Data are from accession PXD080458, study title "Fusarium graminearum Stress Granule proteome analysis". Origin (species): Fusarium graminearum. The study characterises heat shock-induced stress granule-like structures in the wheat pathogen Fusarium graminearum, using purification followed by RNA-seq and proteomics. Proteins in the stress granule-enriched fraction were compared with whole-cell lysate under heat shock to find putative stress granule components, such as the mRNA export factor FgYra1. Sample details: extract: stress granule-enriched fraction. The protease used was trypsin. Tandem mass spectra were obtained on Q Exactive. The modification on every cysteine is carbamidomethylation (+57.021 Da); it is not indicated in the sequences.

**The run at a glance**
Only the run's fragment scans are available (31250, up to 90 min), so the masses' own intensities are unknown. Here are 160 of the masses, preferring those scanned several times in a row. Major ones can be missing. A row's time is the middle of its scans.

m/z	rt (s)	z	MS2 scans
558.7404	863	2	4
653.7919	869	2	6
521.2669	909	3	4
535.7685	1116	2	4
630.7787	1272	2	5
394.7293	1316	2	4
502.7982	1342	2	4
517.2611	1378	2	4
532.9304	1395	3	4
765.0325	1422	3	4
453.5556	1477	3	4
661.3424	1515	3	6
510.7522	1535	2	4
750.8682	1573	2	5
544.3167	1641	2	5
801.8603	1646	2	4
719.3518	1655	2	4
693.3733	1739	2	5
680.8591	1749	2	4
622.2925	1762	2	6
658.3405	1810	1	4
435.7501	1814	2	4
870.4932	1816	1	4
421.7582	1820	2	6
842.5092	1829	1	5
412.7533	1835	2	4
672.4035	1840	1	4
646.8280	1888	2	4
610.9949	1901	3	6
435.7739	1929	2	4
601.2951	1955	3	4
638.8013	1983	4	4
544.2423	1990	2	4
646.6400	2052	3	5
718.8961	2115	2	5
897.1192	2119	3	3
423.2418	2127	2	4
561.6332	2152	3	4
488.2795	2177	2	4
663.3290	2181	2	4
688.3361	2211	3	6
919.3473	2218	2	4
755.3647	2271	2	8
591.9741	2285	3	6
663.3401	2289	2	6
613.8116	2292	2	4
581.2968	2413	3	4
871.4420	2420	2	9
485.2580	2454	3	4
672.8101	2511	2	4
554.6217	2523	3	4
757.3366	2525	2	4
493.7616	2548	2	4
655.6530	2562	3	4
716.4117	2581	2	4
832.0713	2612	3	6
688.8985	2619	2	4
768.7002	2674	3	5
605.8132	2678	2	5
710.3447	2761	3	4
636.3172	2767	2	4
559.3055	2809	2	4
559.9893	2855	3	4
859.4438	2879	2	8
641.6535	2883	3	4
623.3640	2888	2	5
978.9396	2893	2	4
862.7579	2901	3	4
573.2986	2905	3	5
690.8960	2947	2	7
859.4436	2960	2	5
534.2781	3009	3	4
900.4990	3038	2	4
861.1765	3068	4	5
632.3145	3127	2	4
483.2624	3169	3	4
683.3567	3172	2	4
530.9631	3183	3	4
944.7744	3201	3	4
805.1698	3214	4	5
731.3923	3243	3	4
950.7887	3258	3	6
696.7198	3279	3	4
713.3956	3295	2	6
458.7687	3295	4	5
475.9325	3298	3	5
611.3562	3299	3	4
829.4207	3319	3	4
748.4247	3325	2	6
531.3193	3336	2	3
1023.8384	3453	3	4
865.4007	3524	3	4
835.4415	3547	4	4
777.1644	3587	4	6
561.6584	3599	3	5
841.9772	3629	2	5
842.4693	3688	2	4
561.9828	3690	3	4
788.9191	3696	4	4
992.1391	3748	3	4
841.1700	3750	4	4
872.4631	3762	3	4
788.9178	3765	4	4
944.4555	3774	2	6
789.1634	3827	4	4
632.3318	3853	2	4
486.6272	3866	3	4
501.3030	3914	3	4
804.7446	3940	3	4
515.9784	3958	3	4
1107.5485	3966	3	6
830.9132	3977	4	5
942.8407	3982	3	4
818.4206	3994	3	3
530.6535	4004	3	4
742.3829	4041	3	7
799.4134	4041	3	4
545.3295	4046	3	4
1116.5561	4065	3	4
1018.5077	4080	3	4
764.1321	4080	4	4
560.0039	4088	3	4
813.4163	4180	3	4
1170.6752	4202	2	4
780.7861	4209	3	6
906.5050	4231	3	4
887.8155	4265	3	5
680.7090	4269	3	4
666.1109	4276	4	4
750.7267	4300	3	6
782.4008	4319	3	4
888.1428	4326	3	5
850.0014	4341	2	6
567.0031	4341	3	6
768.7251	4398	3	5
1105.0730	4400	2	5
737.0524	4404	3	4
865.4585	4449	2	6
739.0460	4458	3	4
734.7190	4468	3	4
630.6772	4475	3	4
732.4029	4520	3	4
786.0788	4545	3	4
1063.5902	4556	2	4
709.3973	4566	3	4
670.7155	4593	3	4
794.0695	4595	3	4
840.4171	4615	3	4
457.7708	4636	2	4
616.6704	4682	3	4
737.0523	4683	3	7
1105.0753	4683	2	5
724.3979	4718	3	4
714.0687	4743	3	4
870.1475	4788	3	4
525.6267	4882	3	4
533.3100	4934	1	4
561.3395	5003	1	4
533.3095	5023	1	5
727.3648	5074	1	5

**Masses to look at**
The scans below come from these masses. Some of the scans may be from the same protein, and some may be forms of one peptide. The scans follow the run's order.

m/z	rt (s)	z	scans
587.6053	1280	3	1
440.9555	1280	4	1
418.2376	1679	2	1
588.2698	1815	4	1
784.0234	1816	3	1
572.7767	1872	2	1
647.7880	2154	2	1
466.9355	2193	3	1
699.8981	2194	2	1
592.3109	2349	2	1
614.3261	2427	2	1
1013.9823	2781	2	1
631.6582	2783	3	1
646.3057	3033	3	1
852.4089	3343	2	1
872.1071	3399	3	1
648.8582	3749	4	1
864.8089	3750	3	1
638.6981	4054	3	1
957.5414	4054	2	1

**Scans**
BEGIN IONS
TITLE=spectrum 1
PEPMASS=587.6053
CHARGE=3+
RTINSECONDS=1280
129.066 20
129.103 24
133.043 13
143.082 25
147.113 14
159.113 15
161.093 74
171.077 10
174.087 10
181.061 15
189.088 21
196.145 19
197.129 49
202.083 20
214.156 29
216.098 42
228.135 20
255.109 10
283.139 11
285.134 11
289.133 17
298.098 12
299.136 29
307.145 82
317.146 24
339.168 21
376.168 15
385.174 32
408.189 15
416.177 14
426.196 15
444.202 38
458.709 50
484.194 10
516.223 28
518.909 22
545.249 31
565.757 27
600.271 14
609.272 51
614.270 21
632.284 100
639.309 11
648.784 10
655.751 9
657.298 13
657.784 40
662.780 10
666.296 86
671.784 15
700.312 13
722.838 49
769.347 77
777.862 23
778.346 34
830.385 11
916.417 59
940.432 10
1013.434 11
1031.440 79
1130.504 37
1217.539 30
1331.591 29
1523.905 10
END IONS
Leading candidate: TSQINSVDFHSTHCK
Confidence in the match: firm, 99%
Not ruled out: none found
Matched peaks: 129.10: y1-H2O | 133.04: imm(C(cam)) | 147.11: y1 | 161.09: a2 | 171.08: b2-H2O | 174.09: NS-CO internal | 189.09: b2 | 202.08: NS internal | 216.10: SQ internal | 228.14: IN internal | 285.13: FH internal | 289.13: y2-H2O | 298.10: HC internal | 299.14: b3-H2O | 307.15: y2 | 317.15: b3 | 376.17: y6-H2O(2+) | 385.17: y6(2+) | 416.18: NSVD internal | 426.20: y3-H2O | 444.20: y3 | 458.71: y7(2+) | 516.22: y8(2+) | 545.25: y4 | 565.76: y9(2+) | 600.27: b11-NH3(2+) | 609.27: y10(2+) | 632.28: y5 | 657.30: y11-H2O(2+) | 657.78: y11-NH3(2+) | 666.30: y11(2+) | 722.84: y12(2+) | 769.35: y6 | 777.86: y13-H2O(2+) | 778.35: y13-NH3(2+) | 830.39: y14(2+) | 916.42: y7 | 1013.43: y8-H2O | 1031.44: y8 | 1130.50: y9 | 1217.54: y10 | 1331.59: y11

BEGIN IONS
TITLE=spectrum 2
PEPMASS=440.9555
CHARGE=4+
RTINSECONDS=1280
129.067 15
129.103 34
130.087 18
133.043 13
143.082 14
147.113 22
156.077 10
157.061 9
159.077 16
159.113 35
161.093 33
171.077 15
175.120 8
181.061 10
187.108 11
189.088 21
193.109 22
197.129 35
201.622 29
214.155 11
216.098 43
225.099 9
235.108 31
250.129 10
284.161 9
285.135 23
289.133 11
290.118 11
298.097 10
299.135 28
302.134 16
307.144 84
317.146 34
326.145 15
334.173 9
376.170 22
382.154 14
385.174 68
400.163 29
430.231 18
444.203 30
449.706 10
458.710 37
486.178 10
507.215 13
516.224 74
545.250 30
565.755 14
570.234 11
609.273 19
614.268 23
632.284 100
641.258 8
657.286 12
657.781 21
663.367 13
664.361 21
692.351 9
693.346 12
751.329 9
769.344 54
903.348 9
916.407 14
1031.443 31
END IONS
The same neutral mass as scan 1, at another charge and at about the same time. Recurring here: that scan's y6, y6(2+), y7, y7(2+), y8, y8(2+), y9(2+) and y10(2+).
Leading candidate: TSQINSVDFHSTHCK
Confidence in the match: firm, 99%
Not ruled out: none found
Matched peaks: 129.10: y1-H2O | 130.09: y1-NH3 | 133.04: imm(C(cam)) | 147.11: y1 | 159.11: SV-CO internal | 161.09: a2 | 171.08: b2-H2O | 187.11: SV internal | 189.09: b2 | 216.10: SQ internal | 225.10: HS internal | 285.14: FH internal | 289.13: y2-H2O | 290.12: y2-NH3 | 298.10: HC internal | 299.14: b3-H2O | 302.13: SVD internal | 307.14: y2 | 317.15: b3 | 326.15: HST internal | 376.17: y6-H2O(2+) | 385.17: y6(2+) | 400.16: DFH internal | 430.23: b4 | 444.20: y3 | 449.71: y7-H2O(2+) | 458.71: y7(2+) | 486.18: STHC internal | 507.22: y8-H2O(2+) | 516.22: y8(2+) | 545.25: y4 | 565.76: y9(2+) | 609.27: y10(2+) | 632.28: y5 | 657.29: y11-H2O(2+) | 657.78: y11-NH3(2+) | 751.33: y6-H2O | 769.34: y6 | 916.41: y7 | 1031.44: y8

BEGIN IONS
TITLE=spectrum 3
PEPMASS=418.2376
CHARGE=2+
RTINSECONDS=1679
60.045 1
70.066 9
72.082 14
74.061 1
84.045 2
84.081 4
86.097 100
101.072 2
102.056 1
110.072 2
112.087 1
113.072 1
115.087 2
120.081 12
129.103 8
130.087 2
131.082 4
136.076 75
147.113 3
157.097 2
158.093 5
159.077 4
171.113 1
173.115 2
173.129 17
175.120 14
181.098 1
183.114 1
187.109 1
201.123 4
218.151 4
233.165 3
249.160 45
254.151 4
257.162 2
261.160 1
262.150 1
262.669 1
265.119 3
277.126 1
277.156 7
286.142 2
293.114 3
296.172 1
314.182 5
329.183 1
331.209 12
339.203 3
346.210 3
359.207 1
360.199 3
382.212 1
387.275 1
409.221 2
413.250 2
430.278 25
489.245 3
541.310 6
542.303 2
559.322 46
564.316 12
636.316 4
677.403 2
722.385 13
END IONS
Leading candidate: LYEVGVR
Confidence in the match: firm, 99%
Not ruled out: none found
Matched peaks: 72.08: imm(V) | 84.05: imm(E-H2O) | 86.10: imm(L/I) | 102.06: imm(E) | 112.09: imm(R-NH3) | 129.10: VG-CO internal | 136.08: imm(Y) | 157.10: VG internal | 158.09: y1-NH3 | 175.12: y1 | 249.16: a2 | 257.16: y2-NH3 | 265.12: YE-CO internal | 277.16: b2 | 286.14: EVG internal | 293.11: YE internal | 314.18: y3-NH3 | 331.21: y3 | 413.25: y4-NH3 | 430.28: y4 | 541.31: y5-H2O | 559.32: y5 | 722.39: y6

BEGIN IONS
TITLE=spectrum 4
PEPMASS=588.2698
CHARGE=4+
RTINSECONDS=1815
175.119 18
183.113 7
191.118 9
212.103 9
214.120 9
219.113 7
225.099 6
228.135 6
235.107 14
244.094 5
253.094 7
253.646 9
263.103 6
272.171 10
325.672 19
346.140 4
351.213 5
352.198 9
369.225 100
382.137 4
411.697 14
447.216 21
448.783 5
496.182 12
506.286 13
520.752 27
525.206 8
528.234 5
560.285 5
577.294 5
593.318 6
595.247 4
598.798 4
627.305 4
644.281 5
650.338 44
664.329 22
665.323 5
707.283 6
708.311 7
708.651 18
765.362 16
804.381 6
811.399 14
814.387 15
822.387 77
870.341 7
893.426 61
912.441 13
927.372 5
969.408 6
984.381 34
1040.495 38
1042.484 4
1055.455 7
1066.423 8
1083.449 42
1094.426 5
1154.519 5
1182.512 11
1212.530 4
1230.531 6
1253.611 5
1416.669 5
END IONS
Leading candidate: GAVNEDHPNYGGVFAGDGSHPPR
Confidence in the match: firm, 99%
Not ruled out: none found
Matched peaks: 175.12: y1 | 191.12: FA-CO internal | 212.10: PN internal | 214.12: VN internal | 219.11: FA internal | 225.10: SH internal | 228.14: b3 | 244.09: NE internal | 253.09: DH internal | 253.65: y4(2+) | 272.17: y2 | 325.67: y6(2+) | 351.21: y3-H2O | 352.20: y3-NH3 | 369.23: y3 | 382.14: EDH internal | 411.70: y8(2+) | 447.22: y9(2+) | 496.18: NEDH internal | 506.29: y4 | 520.75: y10(2+) | 593.32: y5 | 598.80: y12(2+) | 627.31: y13(2+) | 650.34: y6 | 708.31: y20(3+) | 765.36: y7 | 804.38: y8-H2O | 814.39: y16(2+) | 822.39: y8 | 893.43: y9 | 1040.50: y10 | 1253.61: y13 | 1416.67: y14

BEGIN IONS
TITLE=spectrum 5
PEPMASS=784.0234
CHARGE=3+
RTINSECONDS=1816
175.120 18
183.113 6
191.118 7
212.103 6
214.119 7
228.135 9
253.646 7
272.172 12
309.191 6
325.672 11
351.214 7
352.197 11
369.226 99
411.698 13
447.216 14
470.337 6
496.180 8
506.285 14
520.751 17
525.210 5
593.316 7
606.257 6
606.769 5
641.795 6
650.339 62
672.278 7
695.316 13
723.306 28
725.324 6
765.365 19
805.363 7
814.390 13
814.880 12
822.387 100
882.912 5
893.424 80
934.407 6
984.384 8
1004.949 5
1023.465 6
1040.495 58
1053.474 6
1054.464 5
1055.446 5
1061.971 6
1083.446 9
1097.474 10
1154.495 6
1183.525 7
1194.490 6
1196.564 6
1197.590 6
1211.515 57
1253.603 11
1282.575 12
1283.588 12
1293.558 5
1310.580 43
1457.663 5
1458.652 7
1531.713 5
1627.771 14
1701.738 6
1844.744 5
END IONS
Same neutral mass as scan 4, at another charge and at about the same time. The peaks in common include scan 4's y8, y8(2+), y9, y9(2+), y10, y10(2+), y13 and y16(2+).
Leading candidate: GAVNEDHPNYGGVFAGDGSHPPR
Confidence in the match: firm, 99%
Not ruled out: none found
Matched peaks: 175.12: y1 | 212.10: PN internal | 214.12: VN internal | 228.14: b3 | 253.65: y4(2+) | 272.17: y2 | 325.67: y6(2+) | 351.21: y3-H2O | 352.20: y3-NH3 | 369.23: y3 | 411.70: y8(2+) | 447.22: y9(2+) | 496.18: NEDH internal | 506.29: y4 | 520.75: y10(2+) | 593.32: y5 | 606.26: b12(2+) | 650.34: y6 | 695.32: a7 | 723.31: b7 | 765.37: y7 | 805.36: y8-NH3 | 814.39: y16(2+) | 822.39: y8 | 882.91: y17(2+) | 893.42: y9 | 934.41: b9 | 1004.95: y19(2+) | 1023.47: y10-NH3 | 1040.50: y10 | 1061.97: y20(2+) | 1097.47: b10 | 1154.50: b11 | 1194.49: b12-NH3 | 1211.52: b12 | 1253.60: y13 | 1293.56: b13-NH3 | 1310.58: b13 | 1457.66: b14 | 1627.77: y16

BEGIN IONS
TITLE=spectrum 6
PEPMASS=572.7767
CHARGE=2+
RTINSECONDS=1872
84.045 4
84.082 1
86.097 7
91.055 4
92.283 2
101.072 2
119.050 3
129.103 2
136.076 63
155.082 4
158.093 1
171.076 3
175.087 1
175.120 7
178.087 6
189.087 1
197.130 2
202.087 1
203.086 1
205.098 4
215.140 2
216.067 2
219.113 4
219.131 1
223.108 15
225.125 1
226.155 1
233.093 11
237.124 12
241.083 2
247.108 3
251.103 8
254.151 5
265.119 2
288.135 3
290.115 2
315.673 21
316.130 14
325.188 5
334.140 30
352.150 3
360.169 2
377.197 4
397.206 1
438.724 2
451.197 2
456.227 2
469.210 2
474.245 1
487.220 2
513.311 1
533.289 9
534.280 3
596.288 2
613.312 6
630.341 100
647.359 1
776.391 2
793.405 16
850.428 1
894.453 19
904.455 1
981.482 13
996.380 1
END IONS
Leading candidate: YSTYPGVAMR
Confidence in the match: firm, 99%
Not ruled out: none found
Matched peaks: 136.08: imm(Y) | 155.08: PG internal | 158.09: y1-NH3 | 171.08: ST-H2O internal | 175.12: y1 | 189.09: ST internal | 203.09: AM internal | 223.11: a2 | 233.09: b2-H2O | 237.12: TY-CO internal | 247.11: TY-H2O internal | 251.10: b2 | 254.15: PGV internal | 265.12: TY internal | 315.67: y6(2+) | 325.19: PGVA internal | 334.14: b3-H2O | 352.15: b3 | 360.17: y3-NH3 | 377.20: y3 | 397.21: y7(2+) | 438.72: y8-H2O(2+) | 456.23: PGVAM internal | 533.29: y5 | 613.31: y6-NH3 | 630.34: y6 | 793.41: y7 | 894.45: y8 | 981.48: y9

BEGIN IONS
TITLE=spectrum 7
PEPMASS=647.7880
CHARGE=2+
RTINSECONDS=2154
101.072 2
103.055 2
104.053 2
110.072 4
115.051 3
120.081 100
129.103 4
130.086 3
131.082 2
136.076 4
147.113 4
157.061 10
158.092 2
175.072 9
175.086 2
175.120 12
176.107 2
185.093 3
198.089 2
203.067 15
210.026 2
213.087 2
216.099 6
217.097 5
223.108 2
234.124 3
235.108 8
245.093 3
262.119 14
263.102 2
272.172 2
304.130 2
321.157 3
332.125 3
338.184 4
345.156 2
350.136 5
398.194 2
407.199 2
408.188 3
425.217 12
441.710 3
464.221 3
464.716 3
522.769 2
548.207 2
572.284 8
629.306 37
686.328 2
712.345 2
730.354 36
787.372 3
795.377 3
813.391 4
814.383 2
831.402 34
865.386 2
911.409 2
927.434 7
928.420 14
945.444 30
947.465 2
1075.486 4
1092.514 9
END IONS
Leading candidate: SDFNTTGFSYR
Confidence in the match: firm, 99%
Not ruled out: none found
Matched peaks: 120.08: imm(F) | 136.08: imm(Y) | 158.09: y1-NH3 | 175.07: a2 | 175.12: y1 | 198.09: NT-H2O internal | 203.07: b2 | 216.10: NT internal | 217.10: FS-H2O internal | 234.12: FN-CO internal | 235.11: FS internal | 262.12: FN internal | 263.10: DF internal | 321.16: y2-NH3 | 332.13: b3-H2O | 338.18: y2 | 350.14: b3 | 408.19: y3-NH3 | 425.22: y3 | 464.22: y8-H2O(2+) | 464.72: y8-NH3(2+) | 572.28: y4 | 629.31: y5 | 712.35: y6-H2O | 730.35: y6 | 813.39: y7-H2O | 814.38: y7-NH3 | 831.40: y7 | 927.43: y8-H2O | 928.42: y8-NH3 | 945.44: y8 | 1075.49: y9-NH3 | 1092.51: y9

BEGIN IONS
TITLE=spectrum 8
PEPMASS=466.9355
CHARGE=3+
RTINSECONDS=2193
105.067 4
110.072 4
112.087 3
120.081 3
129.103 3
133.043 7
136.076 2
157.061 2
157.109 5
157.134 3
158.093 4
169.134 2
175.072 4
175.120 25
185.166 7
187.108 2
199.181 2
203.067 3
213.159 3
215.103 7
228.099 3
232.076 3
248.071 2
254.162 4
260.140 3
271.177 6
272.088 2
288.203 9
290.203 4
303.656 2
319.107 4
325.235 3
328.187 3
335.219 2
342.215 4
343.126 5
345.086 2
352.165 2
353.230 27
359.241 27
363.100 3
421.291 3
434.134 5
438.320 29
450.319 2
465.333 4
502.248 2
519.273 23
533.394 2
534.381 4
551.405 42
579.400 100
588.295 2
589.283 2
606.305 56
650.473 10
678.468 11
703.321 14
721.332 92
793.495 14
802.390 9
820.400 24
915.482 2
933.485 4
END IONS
Leading candidate: RPVILVDSCAIR
Confidence in the match: firm, 99%
Not ruled out: none found
Matched peaks: 112.09: imm(R-NH3) | 133.04: imm(C(cam)) | 157.11: y1-H2O | 158.09: y1-NH3 | 175.07: DS-CO internal | 175.12: y1 | 185.17: VI-CO internal | 187.11: VD-CO internal | 203.07: DS internal | 213.16: VI internal | 215.10: VD internal | 232.08: CA internal | 248.07: SC internal | 254.16: b2 | 260.14: y4(2+) | 271.18: y2-NH3 | 288.20: y2 | 290.20: b5(2+) | 303.66: y5(2+) | 319.11: SCA internal | 325.24: a3 | 328.19: LVD internal | 335.22: b3-H2O | 342.22: y3-NH3 | 345.09: DSC-H2O internal | 352.17: y6-H2O(2+) | 353.23: b3 | 359.24: y3 | 363.10: DSC internal | 434.13: DSCA internal | 502.25: y4-NH3 | 519.27: y4 | 551.41: a5 | 579.40: b5 | 588.30: y5-H2O | 589.28: y5-NH3 | 606.31: y5 | 650.47: a6 | 678.47: b6 | 703.32: y6-H2O | 721.33: y6 | 793.50: b7 | 802.39: y7-H2O | 820.40: y7 | 915.48: y8-H2O | 933.49: y8

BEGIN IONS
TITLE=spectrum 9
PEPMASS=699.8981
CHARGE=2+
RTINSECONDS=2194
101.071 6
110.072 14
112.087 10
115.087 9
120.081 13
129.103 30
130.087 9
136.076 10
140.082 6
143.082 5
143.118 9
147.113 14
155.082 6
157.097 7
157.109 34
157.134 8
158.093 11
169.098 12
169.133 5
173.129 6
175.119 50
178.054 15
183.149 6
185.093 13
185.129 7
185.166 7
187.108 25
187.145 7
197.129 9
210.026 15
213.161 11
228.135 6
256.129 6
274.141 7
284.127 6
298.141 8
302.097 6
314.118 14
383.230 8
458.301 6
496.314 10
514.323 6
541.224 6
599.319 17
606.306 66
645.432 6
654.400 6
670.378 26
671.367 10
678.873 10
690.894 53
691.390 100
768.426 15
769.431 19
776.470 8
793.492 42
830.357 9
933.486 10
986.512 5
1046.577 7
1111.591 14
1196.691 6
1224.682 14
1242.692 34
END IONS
The same neutral mass as scan 8, in a different charge state and at about the same time. Shared peaks include that scan's b7, y1, y5 and y8.
Leading candidate: RPVILVDSCAIR
Confidence in the match: firm, 99%
Not ruled out: none found
Matched peaks: 112.09: imm(R-NH3) | 157.11: y1-H2O | 157.13: AI-CO internal | 158.09: y1-NH3 | 169.13: PV-CO internal | 175.12: y1 | 185.13: AI internal | 185.17: VI-CO internal | 197.13: PV internal | 213.16: VI internal | 606.31: y5 | 690.89: p-H2O(2+) | 691.39: p-NH3(2+) | 776.47: b7-NH3 | 793.49: b7 | 933.49: y8 | 1046.58: y9 | 1111.59: b10 | 1196.69: a11 | 1224.68: b11 | 1242.69: y11

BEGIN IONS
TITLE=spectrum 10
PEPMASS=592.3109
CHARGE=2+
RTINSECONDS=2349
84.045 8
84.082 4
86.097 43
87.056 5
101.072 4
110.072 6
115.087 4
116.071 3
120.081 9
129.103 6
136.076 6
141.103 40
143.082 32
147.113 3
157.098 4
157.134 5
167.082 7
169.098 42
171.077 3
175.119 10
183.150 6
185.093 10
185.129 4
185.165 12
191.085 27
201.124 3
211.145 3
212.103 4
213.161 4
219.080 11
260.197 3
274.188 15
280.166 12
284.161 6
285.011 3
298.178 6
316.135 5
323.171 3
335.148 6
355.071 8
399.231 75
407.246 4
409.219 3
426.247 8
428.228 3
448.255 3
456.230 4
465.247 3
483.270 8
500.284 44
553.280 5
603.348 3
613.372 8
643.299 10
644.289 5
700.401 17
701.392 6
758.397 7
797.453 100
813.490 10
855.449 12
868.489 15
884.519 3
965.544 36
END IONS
Leading candidate: SMPAPSIPEVR
Confidence in the match: firm, 99%
Not ruled out: none found
Matched peaks: 84.05: imm(E-H2O) | 86.10: imm(L/I) | 141.10: PA-CO internal | 157.10: PS-CO internal | 167.08: PS-H2O internal | 169.10: PA internal | 175.12: y1 | 183.15: IP-CO internal | 185.09: PS internal | 191.09: a2 | 201.12: SI internal | 211.15: IP internal | 219.08: b2 | 274.19: y2 | 280.17: PSI-H2O internal | 298.18: PSI internal | 316.14: b3 | 399.23: y7(2+) | 500.28: y4 | 613.37: y5 | 700.40: y6 | 797.45: y7 | 868.49: y8 | 965.54: y9

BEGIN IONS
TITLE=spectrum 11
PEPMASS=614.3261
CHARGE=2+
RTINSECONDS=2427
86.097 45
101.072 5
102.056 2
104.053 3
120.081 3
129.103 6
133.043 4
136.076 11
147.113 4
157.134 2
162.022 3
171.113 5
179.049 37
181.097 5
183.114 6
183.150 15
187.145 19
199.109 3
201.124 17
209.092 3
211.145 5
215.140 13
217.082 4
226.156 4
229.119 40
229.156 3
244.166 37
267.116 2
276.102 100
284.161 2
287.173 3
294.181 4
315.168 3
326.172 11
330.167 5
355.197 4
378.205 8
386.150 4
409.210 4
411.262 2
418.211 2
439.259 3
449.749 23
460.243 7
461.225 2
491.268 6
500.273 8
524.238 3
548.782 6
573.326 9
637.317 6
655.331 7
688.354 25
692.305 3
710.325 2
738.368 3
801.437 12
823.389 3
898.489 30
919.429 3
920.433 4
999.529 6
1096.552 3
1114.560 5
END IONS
Leading candidate: LDTPIDLSEPK
Confidence in the match: firm, 99%
Not ruled out: none found
Matched peaks: 86.10: imm(L/I) | 102.06: imm(E) | 129.10: y1-H2O | 147.11: y1 | 171.11: TP-CO internal | 181.10: TP-H2O internal | 183.15: PI-CO internal | 199.11: TP internal | 201.12: a2 | 211.15: PI internal | 217.08: DT internal | 226.16: y2-H2O | 229.12: b2 | 244.17: y2 | 326.17: PID internal | 330.17: b3 | 355.20: y3-H2O | 409.21: b4-H2O | 439.26: PIDL internal | 449.75: y8(2+) | 460.24: y4 | 491.27: y9-H2O(2+) | 500.27: y9(2+) | 548.78: y10-H2O(2+) | 573.33: y5 | 637.32: b6-H2O | 655.33: b6 | 688.35: y6 | 801.44: y7 | 898.49: y8 | 999.53: y9 | 1096.55: y10-H2O | 1114.56: y10

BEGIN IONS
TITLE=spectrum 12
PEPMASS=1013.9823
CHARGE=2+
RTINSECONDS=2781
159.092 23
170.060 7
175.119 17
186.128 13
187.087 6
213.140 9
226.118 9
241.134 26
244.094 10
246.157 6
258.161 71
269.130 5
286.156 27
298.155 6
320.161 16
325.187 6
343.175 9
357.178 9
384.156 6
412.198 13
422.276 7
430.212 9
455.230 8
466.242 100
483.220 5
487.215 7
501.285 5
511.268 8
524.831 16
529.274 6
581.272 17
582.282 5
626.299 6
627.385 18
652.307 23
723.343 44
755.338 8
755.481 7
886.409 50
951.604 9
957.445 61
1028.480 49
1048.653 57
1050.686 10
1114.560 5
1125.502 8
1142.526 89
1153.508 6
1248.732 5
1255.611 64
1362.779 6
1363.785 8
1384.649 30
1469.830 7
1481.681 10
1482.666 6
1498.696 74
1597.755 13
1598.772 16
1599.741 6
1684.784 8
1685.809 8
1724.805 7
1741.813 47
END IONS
Leading candidate: WVGSVNELNAAYAADGYAR
Confidence in the match: firm, 99%
Not ruled out: none found
Matched peaks: 159.09: imm(W) | 175.12: y1 | 244.09: NE internal | 246.16: y2 | 258.16: a2 | 286.16: b2 | 343.18: b3 | 357.18: NEL internal | 412.20: b4-H2O | 430.21: b4 | 466.24: y4 | 501.29: a5 | 511.27: b5-H2O | 529.27: b5 | 581.27: y5 | 626.30: b6-NH3 | 652.31: y6 | 723.34: y7 | 755.34: b7-NH3 | 886.41: y8 | 957.45: y9 | 1028.48: y10 | 1125.50: y11-NH3 | 1142.53: y11 | 1255.61: y12 | 1384.65: y13 | 1481.68: y14-NH3 | 1498.70: y14 | 1597.76: y15 | 1598.77: y15 isotope | 1684.78: y16 | 1724.81: y17-NH3 | 1741.81: y17

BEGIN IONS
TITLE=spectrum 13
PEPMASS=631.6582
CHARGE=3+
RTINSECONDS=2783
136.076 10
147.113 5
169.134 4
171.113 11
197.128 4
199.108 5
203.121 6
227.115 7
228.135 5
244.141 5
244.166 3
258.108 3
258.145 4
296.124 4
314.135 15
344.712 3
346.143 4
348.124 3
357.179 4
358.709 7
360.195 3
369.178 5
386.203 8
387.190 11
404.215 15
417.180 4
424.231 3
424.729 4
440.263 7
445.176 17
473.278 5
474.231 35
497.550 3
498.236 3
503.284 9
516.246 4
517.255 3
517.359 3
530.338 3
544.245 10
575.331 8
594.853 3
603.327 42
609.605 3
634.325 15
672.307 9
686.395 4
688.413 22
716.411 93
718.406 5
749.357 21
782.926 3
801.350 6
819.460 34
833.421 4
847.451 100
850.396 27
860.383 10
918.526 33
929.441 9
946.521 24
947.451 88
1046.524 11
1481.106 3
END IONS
Leading candidate: SRPVYIMVPTDMVQEK
Confidence in the match: firm, 99%
Not ruled out: none found
Matched peaks: 136.08: imm(Y) | 147.11: y1 | 169.13: PV-CO internal | 171.11: PT-CO internal | 197.13: PV internal | 199.11: PT internal | 227.12: b2-NH3 | 228.14: VQ internal | 244.14: b2 | 258.11: QE internal | 258.15: y2-H2O | 296.12: PTD-H2O internal | 314.14: PTD internal | 346.14: DMV internal | 348.12: TDM internal | 357.18: VQE internal | 358.71: b6(2+) | 360.20: PVY internal | 386.20: y3-H2O | 387.19: y3-NH3 | 404.22: y3 | 424.23: b7(2+) | 440.26: b4 | 445.18: PTDM internal | 473.28: PVYI internal | 474.23: y8(2+) | 503.28: y4 | 544.25: PTDMV internal | 575.33: a5 | 603.33: b5 | 634.33: y5 | 672.31: PTDMVQ internal | 688.41: a6 | 716.41: b6 | 749.36: y6 | 819.46: a7 | 847.45: b7 | 850.40: y7 | 918.53: a8 | 929.44: y8-H2O | 946.52: b8 | 947.45: y8 | 1046.52: y9

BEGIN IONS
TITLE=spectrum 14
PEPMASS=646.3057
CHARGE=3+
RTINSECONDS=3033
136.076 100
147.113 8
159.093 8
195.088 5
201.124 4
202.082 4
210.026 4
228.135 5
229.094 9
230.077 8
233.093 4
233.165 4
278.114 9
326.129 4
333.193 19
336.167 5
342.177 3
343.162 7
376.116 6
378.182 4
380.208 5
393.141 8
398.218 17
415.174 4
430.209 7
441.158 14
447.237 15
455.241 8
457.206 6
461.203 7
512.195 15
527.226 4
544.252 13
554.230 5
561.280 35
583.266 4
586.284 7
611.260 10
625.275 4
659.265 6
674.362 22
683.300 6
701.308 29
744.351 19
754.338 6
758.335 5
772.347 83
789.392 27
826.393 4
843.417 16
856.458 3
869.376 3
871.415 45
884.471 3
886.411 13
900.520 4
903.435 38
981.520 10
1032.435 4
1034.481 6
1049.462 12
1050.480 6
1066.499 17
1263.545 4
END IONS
Leading candidate: FIHGMDAVYNDINNWK
Confidence in the match: firm, 99%
Not ruled out: none found
Matched peaks: 136.08: imm(Y) | 147.11: y1 | 159.09: imm(W) | 195.09: HG internal | 202.08: ND-CO internal | 228.14: IN internal | 229.09: NN internal | 230.08: ND internal | 233.17: a2 | 278.11: YN internal | 326.13: HGM internal | 333.19: y2 | 342.18: INN internal | 343.16: NDI internal | 380.21: b3-H2O | 393.14: YND internal | 398.22: b3 | 415.17: NNW internal | 430.21: y3-NH3 | 441.16: HGMD internal | 447.24: y3 | 455.24: b4 | 457.21: NDIN internal | 544.25: y4-NH3 | 561.28: y4 | 586.28: b5 | 674.36: y5 | 683.30: b6-H2O | 701.31: b6 | 744.35: a7 | 754.34: b7-H2O | 772.35: b7 | 789.39: y6 | 843.42: a8 | 871.42: b8 | 886.41: y7-NH3 | 903.44: y7 | 1034.48: b9 | 1049.46: y8-NH3 | 1066.50: y8 | 1263.55: b11

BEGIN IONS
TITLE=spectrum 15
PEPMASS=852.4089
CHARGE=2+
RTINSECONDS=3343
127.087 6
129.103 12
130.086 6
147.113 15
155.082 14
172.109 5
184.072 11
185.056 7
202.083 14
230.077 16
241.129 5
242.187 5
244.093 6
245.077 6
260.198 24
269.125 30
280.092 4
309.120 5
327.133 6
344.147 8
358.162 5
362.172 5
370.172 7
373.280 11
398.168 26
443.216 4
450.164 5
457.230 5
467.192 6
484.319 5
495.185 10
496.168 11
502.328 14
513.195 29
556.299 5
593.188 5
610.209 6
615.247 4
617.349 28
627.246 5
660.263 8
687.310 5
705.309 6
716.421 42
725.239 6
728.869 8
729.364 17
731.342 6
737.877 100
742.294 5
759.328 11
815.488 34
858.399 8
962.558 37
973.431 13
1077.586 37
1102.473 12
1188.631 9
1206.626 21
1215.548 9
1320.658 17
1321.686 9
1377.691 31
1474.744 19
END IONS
Leading candidate: NDPGNEDFVVDEILK
Confidence in the match: firm, 99%
Not ruled out: none found
Matched peaks: 127.09: PG-CO internal | 129.10: y1-H2O | 130.09: y1-NH3 | 147.11: y1 | 155.08: PG internal | 202.08: a2 | 230.08: b2 | 242.19: y2-H2O | 244.09: NE internal | 245.08: ED internal | 260.20: y2 | 269.13: PGN internal | 309.12: b3-H2O | 327.13: b3 | 344.15: VDE internal | 358.16: DEI internal | 362.17: DFV internal | 373.28: y3 | 398.17: PGNE internal | 443.22: VVDE internal | 457.23: VDEI internal | 484.32: y4-H2O | 502.33: y4 | 513.20: PGNED internal | 610.21: b6-NH3 | 617.35: y5 | 660.26: PGNEDF internal | 716.42: y6 | 725.24: b7-NH3 | 728.87: y13-H2O(2+) | 729.36: y13-NH3(2+) | 737.88: y13(2+) | 815.49: y7 | 962.56: y8 | 1077.59: y9 | 1206.63: y10 | 1377.69: y12 | 1474.74: y13

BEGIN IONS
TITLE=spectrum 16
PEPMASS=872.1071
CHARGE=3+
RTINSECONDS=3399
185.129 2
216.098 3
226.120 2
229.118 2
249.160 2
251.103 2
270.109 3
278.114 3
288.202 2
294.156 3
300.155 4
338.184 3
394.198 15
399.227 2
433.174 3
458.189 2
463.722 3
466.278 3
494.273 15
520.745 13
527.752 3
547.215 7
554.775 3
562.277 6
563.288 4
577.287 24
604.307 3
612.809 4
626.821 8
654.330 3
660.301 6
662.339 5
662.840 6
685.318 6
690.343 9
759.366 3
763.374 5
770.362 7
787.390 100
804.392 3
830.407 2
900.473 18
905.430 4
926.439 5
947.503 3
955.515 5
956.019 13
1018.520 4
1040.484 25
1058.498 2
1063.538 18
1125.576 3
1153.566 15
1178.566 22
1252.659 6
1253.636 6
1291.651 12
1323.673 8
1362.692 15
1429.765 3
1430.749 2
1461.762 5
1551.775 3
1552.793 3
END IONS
Leading candidate: SIHGVPGDYNLVALDYLPQCNLR
Confidence in the match: firm, 99%
Not ruled out: none found
Matched peaks: 185.13: AL internal | 226.12: PQ internal | 229.12: LD internal | 270.11: PGD internal | 278.11: YN internal | 288.20: y2 | 294.16: HGV internal | 300.16: ALD internal | 338.18: b3 | 394.20: y6(2+) | 399.23: VALD internal | 433.17: PGDY internal | 463.72: b9(2+) | 466.28: a5 | 494.27: b5 | 520.75: b10(2+) | 547.22: PGDYN internal | 562.28: y4 | 577.29: b11(2+) | 626.82: b12(2+) | 660.30: PGDYNL internal | 662.34: b13(2+) | 662.84: b13(2+) isotope | 690.34: y5 | 763.37: b8 | 770.36: y6-NH3 | 787.39: y6 | 900.47: y7 | 926.44: b9 | 1018.52: b19-NH3(2+) | 1040.48: b10 | 1063.54: y8 | 1125.58: a11 | 1153.57: b11 | 1178.57: y9 | 1291.65: y10 | 1323.67: b13 | 1362.69: y11 | 1461.76: y12 | 1551.78: b15

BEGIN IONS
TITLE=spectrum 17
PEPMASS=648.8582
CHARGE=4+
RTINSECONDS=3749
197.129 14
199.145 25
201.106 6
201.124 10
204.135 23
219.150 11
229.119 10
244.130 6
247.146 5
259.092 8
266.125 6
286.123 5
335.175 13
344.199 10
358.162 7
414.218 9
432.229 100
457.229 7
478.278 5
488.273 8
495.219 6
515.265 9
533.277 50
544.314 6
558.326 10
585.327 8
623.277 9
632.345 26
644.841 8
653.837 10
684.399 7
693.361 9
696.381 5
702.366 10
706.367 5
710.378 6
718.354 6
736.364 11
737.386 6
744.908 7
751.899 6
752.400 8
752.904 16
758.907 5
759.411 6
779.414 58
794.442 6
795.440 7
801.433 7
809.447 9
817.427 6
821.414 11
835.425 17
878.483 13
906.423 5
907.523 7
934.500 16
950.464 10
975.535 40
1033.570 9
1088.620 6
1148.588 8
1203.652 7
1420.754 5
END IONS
Leading candidate: VVEEVHQLVDKLDLPVFVTPMGK
Confidence in the match: firm, 99%
Not ruled out: none found
Matched peaks: 197.13: PV internal | 199.15: b2 | 201.12: VT internal | 204.14: y2 | 219.15: VF-CO internal | 229.12: VE internal | 244.13: DK internal | 247.15: VF internal | 259.09: EE internal | 266.13: HQ internal | 286.12: PMG internal | 335.18: y3 | 344.20: PVF internal | 358.16: VEE internal | 414.22: y4-H2O | 432.23: y4 | 457.23: b4 | 478.28: VHQL internal | 488.27: y9(2+) | 495.22: EEVH internal | 515.27: y5-H2O | 533.28: y5 | 544.31: PVFVT internal | 632.35: y6 | 693.36: b6 | 752.90: b13(2+) | 779.41: y7 | 809.45: b14(2+) | 821.41: b7 | 878.48: y8 | 934.50: b8 | 975.54: y9 | 1033.57: b9 | 1088.62: y10 | 1148.59: b10 | 1203.65: y11

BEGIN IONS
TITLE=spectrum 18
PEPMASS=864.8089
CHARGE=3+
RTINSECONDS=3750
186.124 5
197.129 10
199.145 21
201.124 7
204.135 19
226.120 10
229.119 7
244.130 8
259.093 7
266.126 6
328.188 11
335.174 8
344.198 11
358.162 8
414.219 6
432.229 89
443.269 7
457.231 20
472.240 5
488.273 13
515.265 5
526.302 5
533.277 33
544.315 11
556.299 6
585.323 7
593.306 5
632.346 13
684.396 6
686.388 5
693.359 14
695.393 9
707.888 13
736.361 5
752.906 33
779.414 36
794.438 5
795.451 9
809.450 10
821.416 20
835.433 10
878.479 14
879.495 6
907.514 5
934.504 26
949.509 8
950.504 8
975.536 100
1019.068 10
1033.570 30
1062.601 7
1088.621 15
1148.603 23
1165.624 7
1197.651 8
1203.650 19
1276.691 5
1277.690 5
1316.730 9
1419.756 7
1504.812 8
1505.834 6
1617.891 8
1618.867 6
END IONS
The same neutral mass as scan 17, at another charge and at about the same time. Recurring here: that scan's y5, y6, y7, y8, y9, y9(2+), y10 and y11.
Leading candidate: VVEEVHQLVDKLDLPVFVTPMGK
Confidence in the match: firm, 99%
Not ruled out: none found
Matched peaks: 186.12: y2-H2O | 197.13: PV internal | 199.15: b2 | 201.12: VT internal | 204.14: y2 | 229.12: VE internal | 244.13: DK internal | 259.09: EE internal | 266.13: HQ internal | 328.19: b3 | 335.17: y3 | 344.20: PVF internal | 358.16: VEE internal | 414.22: y4-H2O | 432.23: y4 | 443.27: PVFV internal | 457.23: b4 | 472.24: DKLD internal | 488.27: y9(2+) | 515.27: y5-H2O | 533.28: y5 | 544.32: PVFVT internal | 556.30: b5 | 632.35: y6 | 686.39: b12-H2O(2+) | 693.36: b6 | 695.39: b12(2+) | 752.91: b13(2+) | 779.41: y7 | 809.45: b14(2+) | 821.42: b7 | 878.48: y8 | 907.51: b16(2+) | 934.50: b8 | 975.54: y9 | 1019.07: y18(2+) | 1033.57: b9 | 1088.62: y10 | 1148.60: b10 | 1197.65: y21(2+) | 1203.65: y11 | 1276.69: b11 | 1277.69: b11 isotope | 1316.73: y12 | 1504.81: b13 | 1617.89: b14

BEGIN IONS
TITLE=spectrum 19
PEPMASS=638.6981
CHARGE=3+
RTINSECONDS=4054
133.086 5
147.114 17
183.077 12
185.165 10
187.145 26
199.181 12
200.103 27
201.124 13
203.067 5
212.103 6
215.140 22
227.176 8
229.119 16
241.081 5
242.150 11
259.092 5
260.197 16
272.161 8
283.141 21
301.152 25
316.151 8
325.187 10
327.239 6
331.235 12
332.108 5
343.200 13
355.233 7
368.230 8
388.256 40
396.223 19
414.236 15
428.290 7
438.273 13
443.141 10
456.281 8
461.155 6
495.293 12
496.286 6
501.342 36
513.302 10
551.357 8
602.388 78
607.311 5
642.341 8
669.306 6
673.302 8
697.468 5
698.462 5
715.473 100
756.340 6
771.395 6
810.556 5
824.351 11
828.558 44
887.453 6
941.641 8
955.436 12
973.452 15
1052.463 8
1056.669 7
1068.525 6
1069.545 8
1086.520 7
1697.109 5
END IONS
Leading candidate: AQTIVEESDLLLTIGALK
Confidence in the match: firm, 99%
Not ruled out: none found
Matched peaks: 147.11: y1 | 183.08: b2-NH3 | 187.15: TI-CO internal | 199.18: LL-CO internal | 200.10: b2 | 201.12: VE-CO internal | 203.07: SD internal | 215.14: TI internal | 227.18: LL internal | 229.12: VE internal | 241.08: EE-H2O internal | 242.15: IGA internal | 259.09: EE internal | 260.20: y2 | 272.16: TIG internal | 283.14: b3-H2O | 301.15: b3 | 316.15: SDL internal | 325.19: QTI-H2O internal | 331.24: y3 | 332.11: ESD internal | 343.20: QTI internal | 355.23: IGAL internal | 388.26: y4 | 396.22: b4-H2O | 414.24: b4 | 461.16: EESD internal | 495.29: b5-H2O | 501.34: y5 | 513.30: b5 | 602.39: y6 | 642.34: b6 | 697.47: y7-H2O | 715.47: y7 | 771.40: b7 | 828.56: y8 | 941.64: y9 | 955.44: b9-H2O | 973.45: b9 | 1056.67: y10 | 1068.53: b10-H2O

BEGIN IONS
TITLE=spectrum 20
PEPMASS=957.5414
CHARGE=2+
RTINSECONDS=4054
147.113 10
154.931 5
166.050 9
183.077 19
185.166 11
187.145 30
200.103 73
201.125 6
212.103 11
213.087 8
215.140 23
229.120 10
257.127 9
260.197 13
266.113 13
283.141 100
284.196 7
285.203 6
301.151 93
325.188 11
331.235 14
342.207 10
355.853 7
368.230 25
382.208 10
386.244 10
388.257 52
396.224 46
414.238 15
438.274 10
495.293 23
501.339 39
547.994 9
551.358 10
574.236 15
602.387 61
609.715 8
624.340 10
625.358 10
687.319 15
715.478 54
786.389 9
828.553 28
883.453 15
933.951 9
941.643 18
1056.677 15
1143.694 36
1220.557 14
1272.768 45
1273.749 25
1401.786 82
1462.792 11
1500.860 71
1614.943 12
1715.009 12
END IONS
The same neutral mass as scan 19, at another charge and at about the same time. Recurring here: that scan's y3, y4, y5, y6, y7, y8, y9 and y10.
Leading candidate: AQTIVEESDLLLTIGALK
Confidence in the match: firm, 99%
Not ruled out: none found
Matched peaks: 147.11: y1 | 183.08: b2-NH3 | 187.15: TI-CO internal | 200.10: b2 | 201.13: VE-CO internal | 215.14: TI internal | 229.12: VE internal | 260.20: y2 | 283.14: b3-H2O | 301.15: b3 | 331.24: y3 | 388.26: y4 | 396.22: b4-H2O | 414.24: b4 | 495.29: b5-H2O | 501.34: y5 | 602.39: y6 | 624.34: b6-H2O | 715.48: y7 | 828.55: y8 | 941.64: y9 | 1056.68: y10 | 1143.69: y11 | 1401.79: y13 | 1500.86: y14 | 1715.01: y16

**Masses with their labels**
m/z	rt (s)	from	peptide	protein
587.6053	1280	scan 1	TSQINSVDFHSTHCK	Pyruvate decarboxylase (A0A2H3FU73)
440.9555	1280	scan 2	TSQINSVDFHSTHCK	Pyruvate decarboxylase (A0A2H3FU73)
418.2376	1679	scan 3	LYEVGVR	Pyruvate decarboxylase (A0A2H3FU73)
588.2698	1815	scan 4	GAVNEDHPNYGGVFAGDGSHPPR	Pyruvate decarboxylase (A0A2H3FU73)
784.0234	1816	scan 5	GAVNEDHPNYGGVFAGDGSHPPR	Pyruvate decarboxylase (A0A2H3FU73)
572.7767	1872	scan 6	YSTYPGVAMR	Pyruvate decarboxylase (A0A2H3FU73)
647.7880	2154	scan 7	SDFNTTGFSYR	Pyruvate decarboxylase (A0A2H3FU73)
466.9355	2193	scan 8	RPVILVDSCAIR	Pyruvate decarboxylase (A0A2H3FU73)
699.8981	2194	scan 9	RPVILVDSCAIR	Pyruvate decarboxylase (A0A2H3FU73)
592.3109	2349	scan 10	SMPAPSIPEVR	Pyruvate decarboxylase (A0A2H3FU73)
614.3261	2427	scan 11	LDTPIDLSEPK	Pyruvate decarboxylase (A0A2H3FU73)
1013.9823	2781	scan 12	WVGSVNELNAAYAADGYAR	Pyruvate decarboxylase (A0A2H3FU73)
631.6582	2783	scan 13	SRPVYIMVPTDMVQEK	Pyruvate decarboxylase (A0A2H3FU73)
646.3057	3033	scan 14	FIHGMDAVYNDINNWK	Pyruvate decarboxylase (A0A2H3FU73)
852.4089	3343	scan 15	NDPGNEDFVVDEILK	Pyruvate decarboxylase (A0A2H3FU73)
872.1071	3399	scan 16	SIHGVPGDYNLVALDYLPQCNLR	Pyruvate decarboxylase (A0A2H3FU73)
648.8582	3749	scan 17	VVEEVHQLVDKLDLPVFVTPMGK	Pyruvate decarboxylase (A0A2H3FU73)
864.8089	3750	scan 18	VVEEVHQLVDKLDLPVFVTPMGK	Pyruvate decarboxylase (A0A2H3FU73)
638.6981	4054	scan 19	AQTIVEESDLLLTIGALK	Pyruvate decarboxylase (A0A2H3FU73)
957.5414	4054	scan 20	AQTIVEESDLLLTIGALK	Pyruvate decarboxylase (A0A2H3FU73)

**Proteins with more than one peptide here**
- Scans 1, 2, 3, 4, 5, 6, 7, 8, 9, 10, 11, 12, 13, 14, 15, 16, 17, 18, 19 and 20: 15 peptides of Pyruvate decarboxylase (FUG_LOCUS350162, A0A2H3FU73, Gibberella zeae). These scans cover residues 20-68, 165-180, 186-211, 218-229, 232-321, 324-333, 347-357 and 484-499 of its 570 residues.